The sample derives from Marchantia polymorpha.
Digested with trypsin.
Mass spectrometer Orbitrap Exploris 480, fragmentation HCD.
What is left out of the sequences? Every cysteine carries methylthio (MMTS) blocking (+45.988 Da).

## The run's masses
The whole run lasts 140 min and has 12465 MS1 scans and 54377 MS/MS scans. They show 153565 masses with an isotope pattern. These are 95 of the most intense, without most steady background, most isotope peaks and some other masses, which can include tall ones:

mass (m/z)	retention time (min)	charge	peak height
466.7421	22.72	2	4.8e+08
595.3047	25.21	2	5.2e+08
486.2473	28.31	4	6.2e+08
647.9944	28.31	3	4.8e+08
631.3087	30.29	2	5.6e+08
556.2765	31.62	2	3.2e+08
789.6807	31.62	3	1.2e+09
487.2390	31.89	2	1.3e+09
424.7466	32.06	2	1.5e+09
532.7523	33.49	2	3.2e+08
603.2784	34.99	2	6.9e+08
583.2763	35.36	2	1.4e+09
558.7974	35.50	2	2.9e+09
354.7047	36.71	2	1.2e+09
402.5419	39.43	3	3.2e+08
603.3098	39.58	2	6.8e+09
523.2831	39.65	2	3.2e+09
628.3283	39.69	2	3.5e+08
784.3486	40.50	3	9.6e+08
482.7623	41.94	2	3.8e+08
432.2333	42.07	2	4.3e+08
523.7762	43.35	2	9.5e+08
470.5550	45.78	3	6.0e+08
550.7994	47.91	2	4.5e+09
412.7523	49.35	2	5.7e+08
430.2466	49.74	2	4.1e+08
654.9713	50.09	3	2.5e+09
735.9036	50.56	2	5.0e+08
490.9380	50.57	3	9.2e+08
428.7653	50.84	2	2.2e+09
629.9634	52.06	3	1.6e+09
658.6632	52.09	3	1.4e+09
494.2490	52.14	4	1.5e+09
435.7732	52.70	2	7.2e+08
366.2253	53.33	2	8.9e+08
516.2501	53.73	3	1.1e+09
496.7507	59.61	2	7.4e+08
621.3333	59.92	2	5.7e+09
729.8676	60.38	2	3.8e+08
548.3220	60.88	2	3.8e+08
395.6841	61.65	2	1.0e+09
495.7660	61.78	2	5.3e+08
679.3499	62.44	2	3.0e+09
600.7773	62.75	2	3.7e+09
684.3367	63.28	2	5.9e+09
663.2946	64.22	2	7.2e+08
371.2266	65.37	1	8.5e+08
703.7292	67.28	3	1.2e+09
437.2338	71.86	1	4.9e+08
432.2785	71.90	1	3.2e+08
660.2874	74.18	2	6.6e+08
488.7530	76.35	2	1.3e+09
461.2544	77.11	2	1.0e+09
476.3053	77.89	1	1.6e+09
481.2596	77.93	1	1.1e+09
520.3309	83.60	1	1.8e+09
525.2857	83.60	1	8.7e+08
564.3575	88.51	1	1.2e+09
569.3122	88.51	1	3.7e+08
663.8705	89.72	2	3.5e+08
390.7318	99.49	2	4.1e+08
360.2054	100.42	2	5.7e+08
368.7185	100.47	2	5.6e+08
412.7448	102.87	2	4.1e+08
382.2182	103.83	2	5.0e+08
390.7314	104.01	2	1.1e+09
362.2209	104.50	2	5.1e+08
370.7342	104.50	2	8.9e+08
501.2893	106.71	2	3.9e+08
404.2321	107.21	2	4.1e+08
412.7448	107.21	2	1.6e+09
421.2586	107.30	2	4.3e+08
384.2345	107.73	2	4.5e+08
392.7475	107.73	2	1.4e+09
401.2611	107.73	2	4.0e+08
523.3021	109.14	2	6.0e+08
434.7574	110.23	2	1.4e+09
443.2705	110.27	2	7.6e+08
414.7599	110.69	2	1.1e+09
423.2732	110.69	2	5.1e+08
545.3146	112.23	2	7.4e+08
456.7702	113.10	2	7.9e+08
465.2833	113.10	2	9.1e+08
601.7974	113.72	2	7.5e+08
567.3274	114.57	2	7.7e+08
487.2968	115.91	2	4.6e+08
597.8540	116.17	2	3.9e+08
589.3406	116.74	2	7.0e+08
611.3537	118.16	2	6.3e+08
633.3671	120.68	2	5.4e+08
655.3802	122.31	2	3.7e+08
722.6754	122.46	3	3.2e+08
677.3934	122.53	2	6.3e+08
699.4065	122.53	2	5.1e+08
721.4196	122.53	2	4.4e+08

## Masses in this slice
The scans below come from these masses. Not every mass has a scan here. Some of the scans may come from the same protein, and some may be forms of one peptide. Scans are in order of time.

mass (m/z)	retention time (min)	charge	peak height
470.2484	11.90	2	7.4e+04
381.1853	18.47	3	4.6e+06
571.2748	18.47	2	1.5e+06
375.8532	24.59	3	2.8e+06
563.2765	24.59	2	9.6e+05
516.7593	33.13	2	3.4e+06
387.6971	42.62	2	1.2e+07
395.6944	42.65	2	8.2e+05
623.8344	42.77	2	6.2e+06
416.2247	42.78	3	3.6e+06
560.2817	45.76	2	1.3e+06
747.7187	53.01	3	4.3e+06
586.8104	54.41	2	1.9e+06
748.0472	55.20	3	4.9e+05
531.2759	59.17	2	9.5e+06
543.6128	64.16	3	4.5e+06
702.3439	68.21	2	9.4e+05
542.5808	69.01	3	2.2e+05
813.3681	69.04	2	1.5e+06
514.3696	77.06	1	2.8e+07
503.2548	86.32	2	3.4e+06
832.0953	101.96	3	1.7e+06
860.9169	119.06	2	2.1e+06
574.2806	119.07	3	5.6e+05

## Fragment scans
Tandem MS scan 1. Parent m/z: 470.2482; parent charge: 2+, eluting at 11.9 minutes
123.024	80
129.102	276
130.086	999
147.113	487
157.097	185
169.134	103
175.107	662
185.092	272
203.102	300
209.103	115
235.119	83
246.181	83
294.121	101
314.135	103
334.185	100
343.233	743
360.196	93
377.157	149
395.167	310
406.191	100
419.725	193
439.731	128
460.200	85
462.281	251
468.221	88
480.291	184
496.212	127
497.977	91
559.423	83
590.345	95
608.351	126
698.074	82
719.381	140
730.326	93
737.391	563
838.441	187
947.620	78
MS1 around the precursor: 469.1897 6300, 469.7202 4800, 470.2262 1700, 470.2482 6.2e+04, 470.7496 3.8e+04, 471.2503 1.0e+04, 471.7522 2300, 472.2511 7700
Ranked matches:
  TTEQHPVK | secure
Explained peaks:
129.102,y1-H2O
130.086,y1-NH3
147.113,y1
175.107,a2
185.092,b2-H2O
203.102,b2
235.119,int HP
246.181,y2
314.135,b3-H2O
334.185,int HPV
343.233,y3
360.196,y6-H2O²⁺
377.157,int EQH-H2O
395.167,int EQH
419.725,y7²⁺
460.200,b4
462.281,y4-H2O
480.291,y4
496.212,int TEQH
608.351,y5
719.381,y6-H2O
737.391,y6
838.441,y7

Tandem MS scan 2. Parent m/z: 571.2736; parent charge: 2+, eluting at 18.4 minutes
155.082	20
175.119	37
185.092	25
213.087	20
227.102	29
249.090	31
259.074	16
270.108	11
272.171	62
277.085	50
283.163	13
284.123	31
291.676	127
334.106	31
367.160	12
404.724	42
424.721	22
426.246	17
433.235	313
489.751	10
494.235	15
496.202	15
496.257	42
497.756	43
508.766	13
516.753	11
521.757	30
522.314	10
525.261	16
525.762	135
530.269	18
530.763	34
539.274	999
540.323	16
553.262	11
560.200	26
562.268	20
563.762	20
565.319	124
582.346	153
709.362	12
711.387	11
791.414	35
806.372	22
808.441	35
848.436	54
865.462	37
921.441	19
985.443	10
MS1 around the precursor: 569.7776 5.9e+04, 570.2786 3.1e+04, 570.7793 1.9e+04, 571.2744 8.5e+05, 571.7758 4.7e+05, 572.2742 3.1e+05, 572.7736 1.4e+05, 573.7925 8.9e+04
Ranked matches:
  M[Oxidation]EGPEPGRPR | secure
Explained peaks:
155.082,int GP
175.119,y1
213.087,b2-CH4SO
227.102,int PE
249.090,a2
259.074,b2-H2O
270.108,b3-CH4SO
272.171,y2
277.085,b2
283.163,y5-NH3²⁺
284.123,int EGP
291.676,y5²⁺
334.106,b3
367.160,b4-CH4SO
404.724,y7²⁺
424.721,y8-NH3²⁺
433.235,y8²⁺
496.202,b5-CH4SO
497.756,y9²⁺
539.274,precursor-CH4SO²⁺
560.200,b5
562.268,precursor-H2O²⁺
565.319,y5-NH3
582.346,y5
711.387,y6
791.414,y7-NH3
806.372,b8-CH4SO
808.441,y7
848.436,y8-NH3
865.462,y8

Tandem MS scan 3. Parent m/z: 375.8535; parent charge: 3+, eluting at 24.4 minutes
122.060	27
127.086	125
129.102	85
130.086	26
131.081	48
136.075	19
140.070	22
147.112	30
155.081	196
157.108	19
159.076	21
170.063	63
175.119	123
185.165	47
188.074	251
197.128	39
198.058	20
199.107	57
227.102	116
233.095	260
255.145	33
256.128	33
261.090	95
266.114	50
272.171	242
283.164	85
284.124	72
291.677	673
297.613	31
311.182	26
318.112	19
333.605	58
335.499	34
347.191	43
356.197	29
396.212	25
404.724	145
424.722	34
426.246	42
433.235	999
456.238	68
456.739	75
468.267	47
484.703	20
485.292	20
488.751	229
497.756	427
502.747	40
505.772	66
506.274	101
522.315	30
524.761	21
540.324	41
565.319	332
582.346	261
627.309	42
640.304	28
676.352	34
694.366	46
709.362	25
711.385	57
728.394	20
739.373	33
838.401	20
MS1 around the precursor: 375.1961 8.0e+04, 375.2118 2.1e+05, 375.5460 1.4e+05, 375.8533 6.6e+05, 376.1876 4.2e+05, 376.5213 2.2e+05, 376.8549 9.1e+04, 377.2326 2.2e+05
Compared with scan 2, this peptide measures about 15.99 Da lighter. Recurring here: scan 2's y1, y2, y5, y5²⁺, y6, y7²⁺, y8²⁺ and y9²⁺. Shifted by that mass: that scan's b2 to 261.090, b3 to 318.112.
Ranked matches:
  MEGPEPGRPR | secure
Explained peaks:
127.086,int GP-CO
155.081,int GP
157.108,y1-H2O
175.119,y1
199.107,int PE-CO
227.102,int PE
233.095,a2
255.145,y2-NH3
261.090,b2
266.114,int EGP-H2O
272.171,y2
283.164,y5-NH3²⁺
284.124,int EGP
291.677,y5²⁺
311.182,int PGR
318.112,b3
347.191,y6-H2O²⁺
356.197,y6²⁺
396.212,y7-NH3²⁺
404.724,y7²⁺
424.722,y8-NH3²⁺
433.235,y8²⁺
468.267,y4-NH3
485.292,y4
488.751,y9-H2O²⁺
497.756,y9²⁺
565.319,y5-NH3
582.346,y5
694.366,y6-NH3
711.385,y6

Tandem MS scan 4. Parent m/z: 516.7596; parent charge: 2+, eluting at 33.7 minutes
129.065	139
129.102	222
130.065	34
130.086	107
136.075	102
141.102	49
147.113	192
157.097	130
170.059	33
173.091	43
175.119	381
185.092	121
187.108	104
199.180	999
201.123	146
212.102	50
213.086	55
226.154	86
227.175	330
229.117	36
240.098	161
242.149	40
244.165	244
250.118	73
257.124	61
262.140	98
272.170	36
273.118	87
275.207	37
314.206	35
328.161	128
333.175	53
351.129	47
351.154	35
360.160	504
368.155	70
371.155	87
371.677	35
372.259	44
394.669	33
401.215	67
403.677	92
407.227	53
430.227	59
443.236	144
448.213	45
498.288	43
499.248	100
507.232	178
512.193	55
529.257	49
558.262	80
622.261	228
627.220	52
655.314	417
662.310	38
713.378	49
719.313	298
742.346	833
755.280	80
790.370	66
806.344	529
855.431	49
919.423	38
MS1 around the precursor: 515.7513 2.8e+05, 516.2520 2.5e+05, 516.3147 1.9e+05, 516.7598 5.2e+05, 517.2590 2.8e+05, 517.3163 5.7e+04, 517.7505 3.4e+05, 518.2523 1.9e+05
Ranked matches:
  LISPDNM[Oxidation]AR | secure
Explained peaks:
157.097,int SP-CO
175.119,y1
185.092,int SP
199.180,a2
201.123,int IS
213.086,int PD
227.175,b2
314.206,b3
328.161,y6-CH4SO²⁺
351.154,y6-H2O²⁺
360.160,y6²⁺
371.677,y7-CH4SO²⁺
394.669,y7-H2O²⁺
403.677,y7²⁺
443.236,y4-CH4SO
507.232,y4
558.262,y5-CH4SO
622.261,y5
655.314,y6-CH4SO
719.313,y6
742.346,y7-CH4SO
806.344,y7
855.431,y8-CH4SO
919.423,y8

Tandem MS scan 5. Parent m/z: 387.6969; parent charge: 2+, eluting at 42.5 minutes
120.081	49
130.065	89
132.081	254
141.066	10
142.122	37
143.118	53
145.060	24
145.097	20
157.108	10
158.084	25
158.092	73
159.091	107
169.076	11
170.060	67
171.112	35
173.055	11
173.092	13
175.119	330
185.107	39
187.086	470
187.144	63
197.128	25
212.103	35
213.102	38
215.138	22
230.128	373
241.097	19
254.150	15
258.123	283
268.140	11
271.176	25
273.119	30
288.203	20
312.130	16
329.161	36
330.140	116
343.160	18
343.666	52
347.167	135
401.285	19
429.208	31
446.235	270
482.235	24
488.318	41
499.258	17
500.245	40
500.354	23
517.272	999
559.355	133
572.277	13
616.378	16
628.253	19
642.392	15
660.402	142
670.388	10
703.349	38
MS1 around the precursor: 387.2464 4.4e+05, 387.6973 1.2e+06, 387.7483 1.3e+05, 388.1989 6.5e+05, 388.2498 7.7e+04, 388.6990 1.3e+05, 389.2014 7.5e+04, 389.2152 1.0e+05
Ranked matches:
  AWAVGDR | secure
Explained peaks:
143.118,int AV-CO
145.060,int GD-CO
157.108,y1-H2O
158.092,y1-NH3
159.091,imm(W)
171.112,int AV
173.055,int GD
175.119,y1
230.128,a2
258.123,b2
273.119,y2-NH3
329.161,b3
330.140,y3-NH3
343.160,int AVGD
343.666,y6-NH3²⁺
347.167,y3
429.208,y4-NH3
446.235,y4
499.258,y5-H2O
500.245,y5-NH3
517.272,y5
703.349,y6

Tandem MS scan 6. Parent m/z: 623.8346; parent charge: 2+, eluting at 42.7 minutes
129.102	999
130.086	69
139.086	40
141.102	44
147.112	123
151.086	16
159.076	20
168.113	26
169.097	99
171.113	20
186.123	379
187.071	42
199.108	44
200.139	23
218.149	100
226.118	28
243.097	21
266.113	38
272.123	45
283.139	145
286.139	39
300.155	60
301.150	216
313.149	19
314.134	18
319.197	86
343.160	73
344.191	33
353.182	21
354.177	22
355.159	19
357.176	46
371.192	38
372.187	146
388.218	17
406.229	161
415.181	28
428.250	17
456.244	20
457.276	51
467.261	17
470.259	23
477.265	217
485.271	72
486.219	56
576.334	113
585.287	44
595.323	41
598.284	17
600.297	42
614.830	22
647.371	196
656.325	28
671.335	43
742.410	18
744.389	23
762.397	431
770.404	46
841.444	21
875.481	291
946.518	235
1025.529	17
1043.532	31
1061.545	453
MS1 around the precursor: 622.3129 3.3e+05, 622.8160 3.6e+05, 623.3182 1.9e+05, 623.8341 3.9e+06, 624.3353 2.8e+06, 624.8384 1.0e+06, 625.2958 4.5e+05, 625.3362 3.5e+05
Ranked matches:
  GKDALDAVASTAK | secure
Explained peaks:
129.102,y1-H2O
130.086,y1-NH3
147.112,y1
159.076,int AS
168.113,b2-H2O
169.097,b2-NH3
171.113,int AV
186.123,b2
187.071,int DA
200.139,y2-H2O
218.149,y2
283.139,b3-H2O
286.139,int DAV
300.155,int DAL
301.150,b3
319.197,y3
344.191,a4
354.177,b4-H2O
355.159,b4-NH3
357.176,int DAVA
371.192,int ALDA
372.187,b4
388.218,y4-H2O
406.229,y4
415.181,int DALD
428.250,int KDAL
457.276,a5
467.261,b5-H2O
477.265,y5
485.271,b5
576.334,y6
595.323,y12²⁺
600.297,b6
614.830,precursor-H2O²⁺
647.371,y7
671.335,b7
742.410,a8
744.389,y8-H2O
762.397,y8
770.404,b8
841.444,b9
875.481,y9
946.518,y10
1043.532,y11-H2O
1061.545,y11

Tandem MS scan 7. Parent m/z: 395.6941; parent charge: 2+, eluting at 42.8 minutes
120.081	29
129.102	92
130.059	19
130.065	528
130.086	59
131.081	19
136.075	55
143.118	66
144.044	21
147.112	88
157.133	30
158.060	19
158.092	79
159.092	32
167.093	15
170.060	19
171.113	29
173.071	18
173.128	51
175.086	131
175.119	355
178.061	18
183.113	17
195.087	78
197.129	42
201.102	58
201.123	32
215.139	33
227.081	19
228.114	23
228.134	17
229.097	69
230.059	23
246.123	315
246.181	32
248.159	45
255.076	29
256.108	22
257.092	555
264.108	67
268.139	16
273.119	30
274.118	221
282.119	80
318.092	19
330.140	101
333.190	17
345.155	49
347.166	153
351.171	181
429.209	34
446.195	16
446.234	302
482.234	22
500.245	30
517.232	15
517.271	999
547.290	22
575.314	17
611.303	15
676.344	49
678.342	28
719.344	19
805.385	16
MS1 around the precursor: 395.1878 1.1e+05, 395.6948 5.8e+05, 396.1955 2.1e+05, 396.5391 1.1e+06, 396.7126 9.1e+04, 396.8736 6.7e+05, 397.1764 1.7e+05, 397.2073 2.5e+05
Against scan 5, this peptide measures about 15.99 Da heavier. The peaks in common include that scan's y1, y3, y4 and y5. Moved by the same mass: scan 5's b2 to 274.118, b3 to 345.155, y6 to 719.344.
Ranked matches:
  AW[Oxidation]AVGDR | probable
Explained peaks:
143.118,int AV-CO
158.092,y1-NH3
159.092,imm(W)
171.113,int AV
175.119,y1
228.134,int AVG
246.123,a2
256.108,b2-H2O
273.119,y2-NH3
274.118,b2
330.140,y3-NH3
345.155,b3
347.166,y3
351.171,y6-H2O²⁺
429.209,y4-NH3
446.234,y4
500.245,y5-NH3
517.271,y5
719.344,y6

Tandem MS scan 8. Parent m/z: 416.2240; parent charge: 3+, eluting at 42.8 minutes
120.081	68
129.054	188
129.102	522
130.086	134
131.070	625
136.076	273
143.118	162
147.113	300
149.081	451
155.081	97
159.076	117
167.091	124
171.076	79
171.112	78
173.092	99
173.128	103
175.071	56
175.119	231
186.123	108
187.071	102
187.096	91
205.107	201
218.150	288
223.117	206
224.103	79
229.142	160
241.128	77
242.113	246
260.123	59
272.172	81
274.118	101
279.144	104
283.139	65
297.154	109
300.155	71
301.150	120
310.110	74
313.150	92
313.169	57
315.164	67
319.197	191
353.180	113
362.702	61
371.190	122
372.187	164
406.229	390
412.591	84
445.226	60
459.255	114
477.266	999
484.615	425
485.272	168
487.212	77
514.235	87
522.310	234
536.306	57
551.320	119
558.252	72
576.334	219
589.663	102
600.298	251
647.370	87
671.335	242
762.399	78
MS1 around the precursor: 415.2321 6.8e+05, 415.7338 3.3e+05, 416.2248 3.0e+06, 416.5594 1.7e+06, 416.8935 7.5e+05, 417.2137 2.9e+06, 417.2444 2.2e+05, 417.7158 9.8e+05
Same neutral mass as scan 6, at another charge and at about the same time. The peaks in common include scan 6's y1, y2, y3, y4, y5, y6, y7 and y8.
Ranked matches:
  GKDALDAVASTAK | secure
Explained peaks:
129.102,y1-H2O
130.086,y1-NH3
147.113,y1
186.123,b2
218.150,y2
242.113,int AST-H2O
260.123,int AST
283.139,b3-H2O
300.155,int DAL
301.150,b3
315.164,int KDA
319.197,y3
371.190,int ALDA
372.187,b4
406.229,y4
459.255,y5-H2O
477.266,y5
485.272,b5
576.334,y6
600.298,b6
647.370,y7
671.335,b7
762.399,y8

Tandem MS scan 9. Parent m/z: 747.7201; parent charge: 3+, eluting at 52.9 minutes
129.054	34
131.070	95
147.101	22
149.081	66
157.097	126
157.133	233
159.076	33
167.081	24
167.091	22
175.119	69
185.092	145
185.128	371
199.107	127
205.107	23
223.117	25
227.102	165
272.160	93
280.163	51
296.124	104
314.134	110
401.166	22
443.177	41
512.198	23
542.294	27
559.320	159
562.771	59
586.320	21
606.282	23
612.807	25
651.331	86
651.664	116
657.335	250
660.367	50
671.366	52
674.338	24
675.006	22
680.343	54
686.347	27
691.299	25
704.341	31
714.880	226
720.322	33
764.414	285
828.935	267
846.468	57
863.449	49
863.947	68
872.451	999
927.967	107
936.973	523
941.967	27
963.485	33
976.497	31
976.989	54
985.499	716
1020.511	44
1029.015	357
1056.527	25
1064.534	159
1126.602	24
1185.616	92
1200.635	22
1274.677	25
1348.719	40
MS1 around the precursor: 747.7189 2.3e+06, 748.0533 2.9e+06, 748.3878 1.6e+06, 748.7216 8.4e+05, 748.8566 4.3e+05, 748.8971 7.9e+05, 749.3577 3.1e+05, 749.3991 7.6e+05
Ranked matches:
  LASPESEVSRPNQVSTPVSTR | secure
Explained peaks:
157.097,int SP-CO
157.133,a2
159.076,int AS
167.081,int SP-H2O
175.119,y1
185.092,int SP
185.128,b2
199.107,int TP
227.102,int PE
272.160,b3
280.163,y5²⁺
296.124,int SPE-H2O
314.134,int SPE
401.166,int SPES
443.177,int PESE
542.294,y5-NH3
559.320,y5
657.335,y18³⁺
660.367,y6
671.366,y12²⁺
686.347,y19³⁺
714.880,y13²⁺
764.414,y14²⁺
828.935,y15²⁺
846.468,y8
863.449,y16-H2O²⁺
863.947,y16-NH3²⁺
872.451,y16²⁺
927.967,y17-H2O²⁺
936.973,y17²⁺
976.497,y18-H2O²⁺
976.989,y18-NH3²⁺
985.499,y18²⁺
1020.511,y19-NH3²⁺
1029.015,y19²⁺
1056.527,b10
1064.534,y20²⁺
1185.616,y11

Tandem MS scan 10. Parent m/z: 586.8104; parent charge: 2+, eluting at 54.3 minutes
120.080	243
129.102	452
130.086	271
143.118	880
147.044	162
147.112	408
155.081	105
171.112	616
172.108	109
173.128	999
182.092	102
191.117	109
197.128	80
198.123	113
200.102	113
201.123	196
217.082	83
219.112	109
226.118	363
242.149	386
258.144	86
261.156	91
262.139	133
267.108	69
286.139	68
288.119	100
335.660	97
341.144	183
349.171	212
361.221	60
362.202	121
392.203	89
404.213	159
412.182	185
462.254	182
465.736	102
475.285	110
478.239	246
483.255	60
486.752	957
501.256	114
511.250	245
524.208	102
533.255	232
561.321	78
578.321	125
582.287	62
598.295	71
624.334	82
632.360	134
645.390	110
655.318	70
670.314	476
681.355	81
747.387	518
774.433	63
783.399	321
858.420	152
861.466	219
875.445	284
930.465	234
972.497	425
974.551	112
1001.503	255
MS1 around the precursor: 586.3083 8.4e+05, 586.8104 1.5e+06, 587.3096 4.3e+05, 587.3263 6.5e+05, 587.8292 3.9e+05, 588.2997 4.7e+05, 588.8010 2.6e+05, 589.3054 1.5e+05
Ranked matches:
  SLPQDAVISDK | secure
Explained peaks:
129.102,y1-H2O
130.086,y1-NH3
147.112,y1
173.128,a2
201.123,b2
262.139,y2
286.139,int DAV
341.144,int PQD
349.171,y3
412.182,int PQDA
462.254,y4
478.239,y9-NH3²⁺
486.752,y9²⁺
511.250,int PQDAV
561.321,y5
624.334,int PQDAVI
632.360,y6
747.387,y7
858.420,y8-NH3
875.445,y8
972.497,y9
Apparently also in the isolation window: QAISEAVLTNK (2+), giving b2 200.102, y2 261.156, y3 362.202, y4 475.285, y6 645.390, y7 774.433, y8 861.466, y9 974.551

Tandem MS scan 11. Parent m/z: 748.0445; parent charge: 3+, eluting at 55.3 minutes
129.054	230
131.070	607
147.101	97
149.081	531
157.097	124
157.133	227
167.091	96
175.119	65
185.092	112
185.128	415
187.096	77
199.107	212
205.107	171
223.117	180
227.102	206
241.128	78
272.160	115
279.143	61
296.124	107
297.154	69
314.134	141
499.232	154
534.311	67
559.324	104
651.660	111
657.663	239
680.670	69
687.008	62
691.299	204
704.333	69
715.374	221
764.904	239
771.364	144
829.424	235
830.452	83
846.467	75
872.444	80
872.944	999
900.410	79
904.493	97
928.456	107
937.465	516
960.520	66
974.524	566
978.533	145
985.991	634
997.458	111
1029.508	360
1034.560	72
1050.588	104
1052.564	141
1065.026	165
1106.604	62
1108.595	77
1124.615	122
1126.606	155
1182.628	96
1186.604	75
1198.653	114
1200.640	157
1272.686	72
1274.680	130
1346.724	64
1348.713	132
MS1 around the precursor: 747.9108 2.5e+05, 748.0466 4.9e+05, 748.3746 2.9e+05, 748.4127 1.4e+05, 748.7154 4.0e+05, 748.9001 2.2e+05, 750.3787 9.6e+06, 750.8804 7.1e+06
Against scan 9, this peptide measures about 0.97 Da heavier. Shared peaks include that scan's b2, b3, y1, y5 and y8. Moved by the same mass, divided by the ion's charge: that scan's y11 to 1186.604, y13²⁺ to 715.374, y14²⁺ to 764.904, y15²⁺ to 829.424, y16²⁺ to 872.944.
Ranked matches:
  LASPESEVSRPN[Deamidated]QVSTPVSTR | probable
Explained peaks:
157.097,int SP-CO
157.133,a2
175.119,y1
185.092,int SP
185.128,b2
199.107,int TP
227.102,int PE
272.160,b3
296.124,int SPE-H2O
314.134,int SPE
559.324,y5
657.663,y18³⁺
715.374,y13²⁺
764.904,y14²⁺
829.424,y15²⁺
846.467,y8
872.944,y16²⁺
928.456,y17-H2O²⁺
937.465,y17²⁺
974.524,y9
985.991,y18²⁺
1029.508,y19²⁺
1065.026,y20²⁺
1186.604,y11

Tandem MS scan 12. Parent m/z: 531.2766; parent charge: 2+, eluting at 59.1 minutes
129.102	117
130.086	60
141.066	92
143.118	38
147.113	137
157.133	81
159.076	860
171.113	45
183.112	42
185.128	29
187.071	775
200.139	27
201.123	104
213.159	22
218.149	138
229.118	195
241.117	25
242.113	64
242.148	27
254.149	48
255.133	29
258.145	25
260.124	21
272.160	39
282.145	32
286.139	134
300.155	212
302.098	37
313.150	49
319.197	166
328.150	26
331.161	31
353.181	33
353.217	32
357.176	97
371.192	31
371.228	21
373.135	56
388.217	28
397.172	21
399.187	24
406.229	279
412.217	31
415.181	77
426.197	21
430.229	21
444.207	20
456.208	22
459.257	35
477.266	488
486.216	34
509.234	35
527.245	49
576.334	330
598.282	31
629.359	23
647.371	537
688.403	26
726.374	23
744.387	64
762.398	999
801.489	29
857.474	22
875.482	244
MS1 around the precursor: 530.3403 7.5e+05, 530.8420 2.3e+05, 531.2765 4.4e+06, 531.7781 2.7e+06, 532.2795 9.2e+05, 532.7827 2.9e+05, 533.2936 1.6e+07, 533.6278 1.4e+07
Compared with scan 8, the neutral mass is about 185.11 Da lighter. The peaks in common include scan 8's y1, y2, y3, y4, y5, y6, y7 and y8. Moved by the same mass: scan 8's b4 to 187.071 (b2 here), b5 to 300.155 (b3 here), b6 to 415.181 (b4 here), b7 to 486.216 (b5 here).
Ranked matches:
  DALDAVASTAK | secure
Explained peaks:
129.102,y1-H2O
130.086,y1-NH3
143.118,int AV-CO
147.113,y1
157.133,int AL-CO
159.076,a2
171.113,int AV
185.128,int AL
187.071,b2
200.139,y2-H2O
201.123,y2-NH3
218.149,y2
229.118,int LD
242.113,int AST-H2O
242.148,int AVA
258.145,int VAS
260.124,int AST
272.160,a3
282.145,b3-H2O
286.139,int DAV
300.155,b3
319.197,y3
331.161,int ASTA
357.176,int DAVA
371.192,int ALDA
388.217,y4-H2O
397.172,b4-H2O
406.229,y4
415.181,b4
459.257,y5-H2O
477.266,y5
486.216,b5
576.334,y6
629.359,y7-H2O
647.371,y7
744.387,y8-H2O
762.398,y8
857.474,y9-H2O
875.482,y9

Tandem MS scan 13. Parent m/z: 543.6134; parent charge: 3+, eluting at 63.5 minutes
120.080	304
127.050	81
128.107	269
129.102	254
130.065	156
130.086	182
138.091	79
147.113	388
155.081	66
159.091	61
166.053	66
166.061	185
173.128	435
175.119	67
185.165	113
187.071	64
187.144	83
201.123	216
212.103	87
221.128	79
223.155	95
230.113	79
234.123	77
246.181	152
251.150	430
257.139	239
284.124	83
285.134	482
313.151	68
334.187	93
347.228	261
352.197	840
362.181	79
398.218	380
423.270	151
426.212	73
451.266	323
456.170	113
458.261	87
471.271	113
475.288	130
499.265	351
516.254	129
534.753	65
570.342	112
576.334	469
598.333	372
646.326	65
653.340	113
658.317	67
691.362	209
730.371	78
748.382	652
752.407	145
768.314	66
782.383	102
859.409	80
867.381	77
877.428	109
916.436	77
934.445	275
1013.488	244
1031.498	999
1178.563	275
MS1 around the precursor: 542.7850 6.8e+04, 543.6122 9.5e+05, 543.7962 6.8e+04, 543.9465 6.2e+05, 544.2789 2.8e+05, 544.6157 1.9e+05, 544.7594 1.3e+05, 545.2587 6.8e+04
Ranked matches:
  VTIHFPGEGDTQTVK | secure
Explained peaks:
120.080,imm(F)
129.102,y1-H2O
130.086,y1-NH3
147.113,y1
155.081,int PG
173.128,a2
187.071,int GE
201.123,b2
212.103,int TQ-H2O
223.155,int IH-CO
230.113,int TQ
246.181,y2
251.150,int IH
257.139,int HF-CO
284.124,int PGE
285.134,int HF
334.187,int TIH-H2O
347.228,y3
352.197,int TIH
398.218,int IHF
423.270,a4
451.266,b4
456.170,int PGEGD
458.261,y4-NH3
475.288,y4
499.265,int TIHF
516.254,y10²⁺
570.342,a5
576.334,y5
598.333,b5
658.317,y12²⁺
691.362,y6
730.371,y7-H2O
748.382,y7
752.407,b7
859.409,y8-H2O
877.428,y8
916.436,y9-H2O
934.445,y9
1013.488,y10-H2O
1031.498,y10
1178.563,y11

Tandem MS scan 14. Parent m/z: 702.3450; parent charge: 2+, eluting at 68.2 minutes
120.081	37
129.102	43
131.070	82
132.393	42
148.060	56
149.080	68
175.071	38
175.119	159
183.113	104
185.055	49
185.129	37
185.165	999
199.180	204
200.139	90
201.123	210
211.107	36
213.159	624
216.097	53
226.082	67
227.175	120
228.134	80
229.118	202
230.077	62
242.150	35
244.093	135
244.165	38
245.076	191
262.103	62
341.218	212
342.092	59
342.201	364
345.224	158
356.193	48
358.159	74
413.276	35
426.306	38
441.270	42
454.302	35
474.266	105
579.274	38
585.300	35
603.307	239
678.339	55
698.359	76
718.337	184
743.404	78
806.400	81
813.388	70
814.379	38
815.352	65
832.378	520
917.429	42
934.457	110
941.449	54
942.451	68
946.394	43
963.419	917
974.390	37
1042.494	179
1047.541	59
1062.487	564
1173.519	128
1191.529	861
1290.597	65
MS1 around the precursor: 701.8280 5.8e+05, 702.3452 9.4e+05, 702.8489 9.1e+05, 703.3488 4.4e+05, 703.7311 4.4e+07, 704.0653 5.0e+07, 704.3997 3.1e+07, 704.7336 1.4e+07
Ranked matches:
  LVEVMNDEEGLR | secure
Explained peaks:
175.119,y1
185.165,a2
201.123,int VE-CO
211.107,int VE-H2O
213.159,b2
229.118,int VE
230.077,int ND
245.076,int DE
342.201,b3
345.224,y3
413.276,a4
441.270,b4
474.266,y4
585.300,y5-H2O
603.307,y5
718.337,y6
815.352,y7-NH3
832.378,y7
946.394,y8-NH3
963.419,y8
1062.487,y9
1173.519,y10-H2O
1191.529,y10
1290.597,y11

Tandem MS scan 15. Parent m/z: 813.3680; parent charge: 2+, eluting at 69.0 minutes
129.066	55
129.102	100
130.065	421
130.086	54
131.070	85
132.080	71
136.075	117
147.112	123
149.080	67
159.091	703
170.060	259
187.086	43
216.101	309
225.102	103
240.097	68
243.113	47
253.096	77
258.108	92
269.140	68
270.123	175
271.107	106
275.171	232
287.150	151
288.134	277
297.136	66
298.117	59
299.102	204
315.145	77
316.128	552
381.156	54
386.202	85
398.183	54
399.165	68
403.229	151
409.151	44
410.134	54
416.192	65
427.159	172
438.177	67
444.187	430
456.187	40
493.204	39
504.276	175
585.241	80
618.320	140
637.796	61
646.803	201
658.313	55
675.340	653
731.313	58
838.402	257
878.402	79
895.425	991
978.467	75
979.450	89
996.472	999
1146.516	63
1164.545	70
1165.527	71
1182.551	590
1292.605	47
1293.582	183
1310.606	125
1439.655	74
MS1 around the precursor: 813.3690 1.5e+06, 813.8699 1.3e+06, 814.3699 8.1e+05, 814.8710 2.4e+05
Ranked matches:
  WEQWTGYGNTQGAK | secure
Explained peaks:
129.066,int GA
129.102,y1-H2O
130.086,y1-NH3
136.075,imm(Y)
147.112,y1
159.091,imm(W)
240.097,int EQ-H2O
258.108,int EQ
275.171,y3
287.150,int QW-CO
288.134,a2
298.117,b2-H2O
315.145,int QW
316.128,b2
386.202,y4-NH3
403.229,y4
416.192,a3
427.159,b3-NH3
444.187,b3
504.276,y5
618.320,y6
646.803,y12-H2O²⁺
658.313,y7-NH3
675.340,y7
731.313,b5
838.402,y8
878.402,y9-NH3
895.425,y9
978.467,y10-H2O
979.450,y10-NH3
996.472,y10
1164.545,y11-H2O
1165.527,y11-NH3
1182.551,y11
1292.605,y12-H2O
1293.582,y12-NH3
1310.606,y12
1439.655,y13

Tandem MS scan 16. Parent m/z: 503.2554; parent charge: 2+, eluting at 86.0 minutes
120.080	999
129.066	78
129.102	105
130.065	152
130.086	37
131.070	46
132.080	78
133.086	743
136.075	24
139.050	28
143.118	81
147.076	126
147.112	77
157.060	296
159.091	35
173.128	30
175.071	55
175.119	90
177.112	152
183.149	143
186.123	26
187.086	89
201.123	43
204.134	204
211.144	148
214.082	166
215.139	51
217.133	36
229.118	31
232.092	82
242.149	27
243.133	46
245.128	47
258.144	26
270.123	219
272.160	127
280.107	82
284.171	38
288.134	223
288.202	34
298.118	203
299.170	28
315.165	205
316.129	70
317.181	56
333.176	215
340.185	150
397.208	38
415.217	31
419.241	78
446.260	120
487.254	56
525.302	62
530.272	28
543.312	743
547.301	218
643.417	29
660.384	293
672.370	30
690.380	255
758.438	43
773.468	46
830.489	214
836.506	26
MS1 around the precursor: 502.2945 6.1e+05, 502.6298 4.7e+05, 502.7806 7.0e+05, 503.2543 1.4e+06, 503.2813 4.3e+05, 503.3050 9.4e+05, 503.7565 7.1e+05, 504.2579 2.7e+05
Ranked matches:
  EWFPLEGK | secure
Explained peaks:
120.080,imm(F)
129.102,y1-H2O
130.086,y1-NH3
147.112,y1
159.091,imm(W)
183.149,int PL-CO
186.123,y2-H2O
204.134,y2
211.144,int PL
215.139,int LE-CO
217.133,int FP-CO
243.133,int LE
245.128,int FP
272.160,y5²⁺
288.134,a2
298.118,b2-H2O
315.165,y3-H2O
316.129,b2
333.176,y3
340.185,int PLE
397.208,int PLEG
446.260,y4
487.254,int FPLE
525.302,y5-H2O
543.312,y5
672.370,y6-H2O
690.380,y6
Apparently also in the isolation window: SSGLLQMLR (2+), giving b2 175.071, y1 175.119, b3 232.092, y2 288.202, y3 419.241, y4 547.301, y5 660.384, y6 773.468, y7 830.489

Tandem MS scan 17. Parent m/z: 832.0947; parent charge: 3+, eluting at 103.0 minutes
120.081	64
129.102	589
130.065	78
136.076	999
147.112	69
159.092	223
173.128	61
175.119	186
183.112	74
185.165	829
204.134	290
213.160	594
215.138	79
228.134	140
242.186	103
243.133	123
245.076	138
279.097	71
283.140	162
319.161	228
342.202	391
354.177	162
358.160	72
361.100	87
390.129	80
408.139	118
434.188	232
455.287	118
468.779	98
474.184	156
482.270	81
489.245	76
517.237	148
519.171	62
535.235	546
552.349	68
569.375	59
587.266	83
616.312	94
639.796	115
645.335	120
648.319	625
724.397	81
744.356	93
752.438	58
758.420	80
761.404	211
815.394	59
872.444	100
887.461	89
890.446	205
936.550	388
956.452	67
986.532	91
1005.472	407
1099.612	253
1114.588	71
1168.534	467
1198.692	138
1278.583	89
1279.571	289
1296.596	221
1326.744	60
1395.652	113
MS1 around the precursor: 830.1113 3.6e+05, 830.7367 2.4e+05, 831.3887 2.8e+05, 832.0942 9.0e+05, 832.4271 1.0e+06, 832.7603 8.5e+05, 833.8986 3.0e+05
Ranked matches:
  VLELKPGQAYVQYDEILTDDGK | secure
Explained peaks:
129.102,y1-H2O
136.076,imm(Y)
147.112,y1
185.165,a2
204.134,y2
213.160,b2
215.138,int LT
228.134,int VQ
242.186,int LK
243.133,int LE
245.076,int DE
279.097,int YD
283.140,int PGQ
319.161,y3
342.202,b3
354.177,int PGQA
358.160,int DEI
390.129,int YDE-H2O
408.139,int YDE
434.188,y4
455.287,b4
468.779,b9²⁺
517.237,int PGQAY
535.235,y5
616.312,int PGQAYV
639.796,y11-H2O²⁺
648.319,y6
761.404,y7
890.446,y8
936.550,b9
956.452,y17²⁺
1005.472,y9
1099.612,b10
1168.534,y10
1198.692,b11
1278.583,y11-H2O
1279.571,y11-NH3
1296.596,y11
1326.744,b12
1395.652,y12

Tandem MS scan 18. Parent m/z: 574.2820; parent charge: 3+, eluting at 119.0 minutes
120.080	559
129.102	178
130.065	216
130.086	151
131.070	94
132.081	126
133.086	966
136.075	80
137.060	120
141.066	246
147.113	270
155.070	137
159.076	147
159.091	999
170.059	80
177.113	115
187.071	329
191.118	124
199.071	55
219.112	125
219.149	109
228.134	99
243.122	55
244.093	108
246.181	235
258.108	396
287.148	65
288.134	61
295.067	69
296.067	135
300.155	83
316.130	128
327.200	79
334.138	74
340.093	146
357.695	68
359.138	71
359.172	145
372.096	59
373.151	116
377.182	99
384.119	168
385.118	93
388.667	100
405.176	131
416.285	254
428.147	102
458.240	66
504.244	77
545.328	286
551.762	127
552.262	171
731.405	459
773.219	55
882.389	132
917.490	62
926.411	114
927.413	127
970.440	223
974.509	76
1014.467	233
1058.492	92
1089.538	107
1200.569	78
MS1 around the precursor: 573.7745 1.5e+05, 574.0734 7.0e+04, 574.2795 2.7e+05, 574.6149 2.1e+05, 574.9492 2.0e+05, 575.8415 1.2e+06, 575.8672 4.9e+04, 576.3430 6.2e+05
Ranked matches:
  ADAFVQDGWWEGIVK | secure
Explained peaks:
120.080,imm(F)
129.102,y1-H2O
130.086,y1-NH3
147.113,y1
159.076,a2
159.091,imm(W)
187.071,b2
191.118,int AF-CO
219.112,int AF
228.134,int VQ
244.093,int QD
246.181,y2
258.108,b3
288.134,int WE-CO
300.155,int EGI
316.130,int WE
334.138,int DAF
357.695,y6-NH3²⁺
373.151,int WEG
377.182,a4
405.176,b4
416.285,y4
504.244,b5
545.328,y5
731.405,y6
917.490,y7
974.509,y8
1089.538,y9
1200.569,y10-NH3

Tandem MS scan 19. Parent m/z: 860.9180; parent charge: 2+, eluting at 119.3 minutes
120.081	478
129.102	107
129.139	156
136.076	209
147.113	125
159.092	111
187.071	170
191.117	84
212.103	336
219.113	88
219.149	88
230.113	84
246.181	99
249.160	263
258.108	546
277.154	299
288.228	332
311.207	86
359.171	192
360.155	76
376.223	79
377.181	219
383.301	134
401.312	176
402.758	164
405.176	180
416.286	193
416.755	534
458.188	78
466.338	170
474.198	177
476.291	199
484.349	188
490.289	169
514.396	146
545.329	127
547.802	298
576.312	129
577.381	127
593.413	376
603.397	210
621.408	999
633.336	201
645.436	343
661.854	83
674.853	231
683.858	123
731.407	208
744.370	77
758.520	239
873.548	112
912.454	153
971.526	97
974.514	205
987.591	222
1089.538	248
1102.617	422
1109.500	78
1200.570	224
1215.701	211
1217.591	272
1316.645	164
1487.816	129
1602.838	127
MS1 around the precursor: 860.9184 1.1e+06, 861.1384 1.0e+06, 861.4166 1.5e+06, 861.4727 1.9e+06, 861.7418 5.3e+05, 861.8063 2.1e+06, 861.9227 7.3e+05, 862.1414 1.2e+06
Same neutral mass as scan 18, in a different charge state and at about the same time. Shared peaks include that scan's b4, y1, y2, y4, y5, y6, y8 and y9.
Ranked matches:
  ADAFVQDGWWEGIVK | secure
Explained peaks:
120.081,imm(F)
129.102,y1-H2O
147.113,y1
159.092,imm(W)
187.071,b2
230.113,a3
246.181,y2
258.108,b3
377.181,a4
405.176,b4
416.286,y4
545.329,y5
731.407,y6
974.514,y8
1089.538,y9
1200.570,y10-NH3
1217.591,y10

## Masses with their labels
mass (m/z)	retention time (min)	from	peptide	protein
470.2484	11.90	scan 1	TTEQHPVK	QLQ domain-containing protein (A0AAF6BMA9)
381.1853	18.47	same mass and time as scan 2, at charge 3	M[Oxidation]EGPEPGRPR	QLQ domain-containing protein (A0AAF6BMA9)
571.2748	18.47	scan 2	M[Oxidation]EGPEPGRPR	QLQ domain-containing protein (A0AAF6BMA9)
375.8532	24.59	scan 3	MEGPEPGRPR	QLQ domain-containing protein (A0AAF6BMA9)
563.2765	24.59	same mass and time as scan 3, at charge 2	MEGPEPGRPR	QLQ domain-containing protein (A0AAF6BMA9)
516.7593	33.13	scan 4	LISPDNM[Oxidation]AR	QLQ domain-containing protein (A0AAF6BMA9)
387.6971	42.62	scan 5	AWAVGDR	QLQ domain-containing protein (A0AAF6BMA9)
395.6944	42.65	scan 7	AW[Oxidation]AVGDR	QLQ domain-containing protein (A0AAF6BMA9)
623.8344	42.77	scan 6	GKDALDAVASTAK	QLQ domain-containing protein (A0AAF6BMA9)
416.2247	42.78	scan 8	GKDALDAVASTAK	QLQ domain-containing protein (A0AAF6BMA9)
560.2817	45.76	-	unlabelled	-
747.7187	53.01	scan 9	LASPESEVSRPNQVSTPVSTR	QLQ domain-containing protein (A0AAF6BMA9)
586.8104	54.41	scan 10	SLPQDAVISDK	QLQ domain-containing protein (A0AAF6BMA9)
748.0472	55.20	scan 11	LASPESEVSRPN[Deamidated]QVSTPVSTR	QLQ domain-containing protein (A0AAF6BMA9)
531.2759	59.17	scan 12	DALDAVASTAK	QLQ domain-containing protein (A0AAF6BMA9)
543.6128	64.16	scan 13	VTIHFPGEGDTQTVK	QLQ domain-containing protein (A0AAF6BMA9)
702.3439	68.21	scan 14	LVEVMNDEEGLR	QLQ domain-containing protein (A0AAF6BMA9)
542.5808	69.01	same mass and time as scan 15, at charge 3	WEQWTGYGNTQGAK	QLQ domain-containing protein (A0AAF6BMA9)
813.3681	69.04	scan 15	WEQWTGYGNTQGAK	QLQ domain-containing protein (A0AAF6BMA9)
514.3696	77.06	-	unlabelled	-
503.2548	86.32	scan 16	EWFPLEGK	QLQ domain-containing protein (A0AAF6BMA9)
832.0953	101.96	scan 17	VLELKPGQAYVQYDEILTDDGK	QLQ domain-containing protein (A0AAF6BMA9)
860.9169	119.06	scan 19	ADAFVQDGWWEGIVK	QLQ domain-containing protein (A0AAF6BMA9)
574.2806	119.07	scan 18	ADAFVQDGWWEGIVK	QLQ domain-containing protein (A0AAF6BMA9)

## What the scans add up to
- Scans 1, 2, 3, 4, 5, 6, 7, 8, 9, 10, 11, 12, 13, 14, 15, 16, 17, 18 and 19: 14 peptides of QLQ domain-containing protein (Mp_6g01160, A0AAF6BMA9). These scans cover residues 610-617, 634-646, 691-702, 710-731, 736-753, 756-764, 784-805, 814-828, 843-856, 940-960 and 963-973 of its 1051 residues.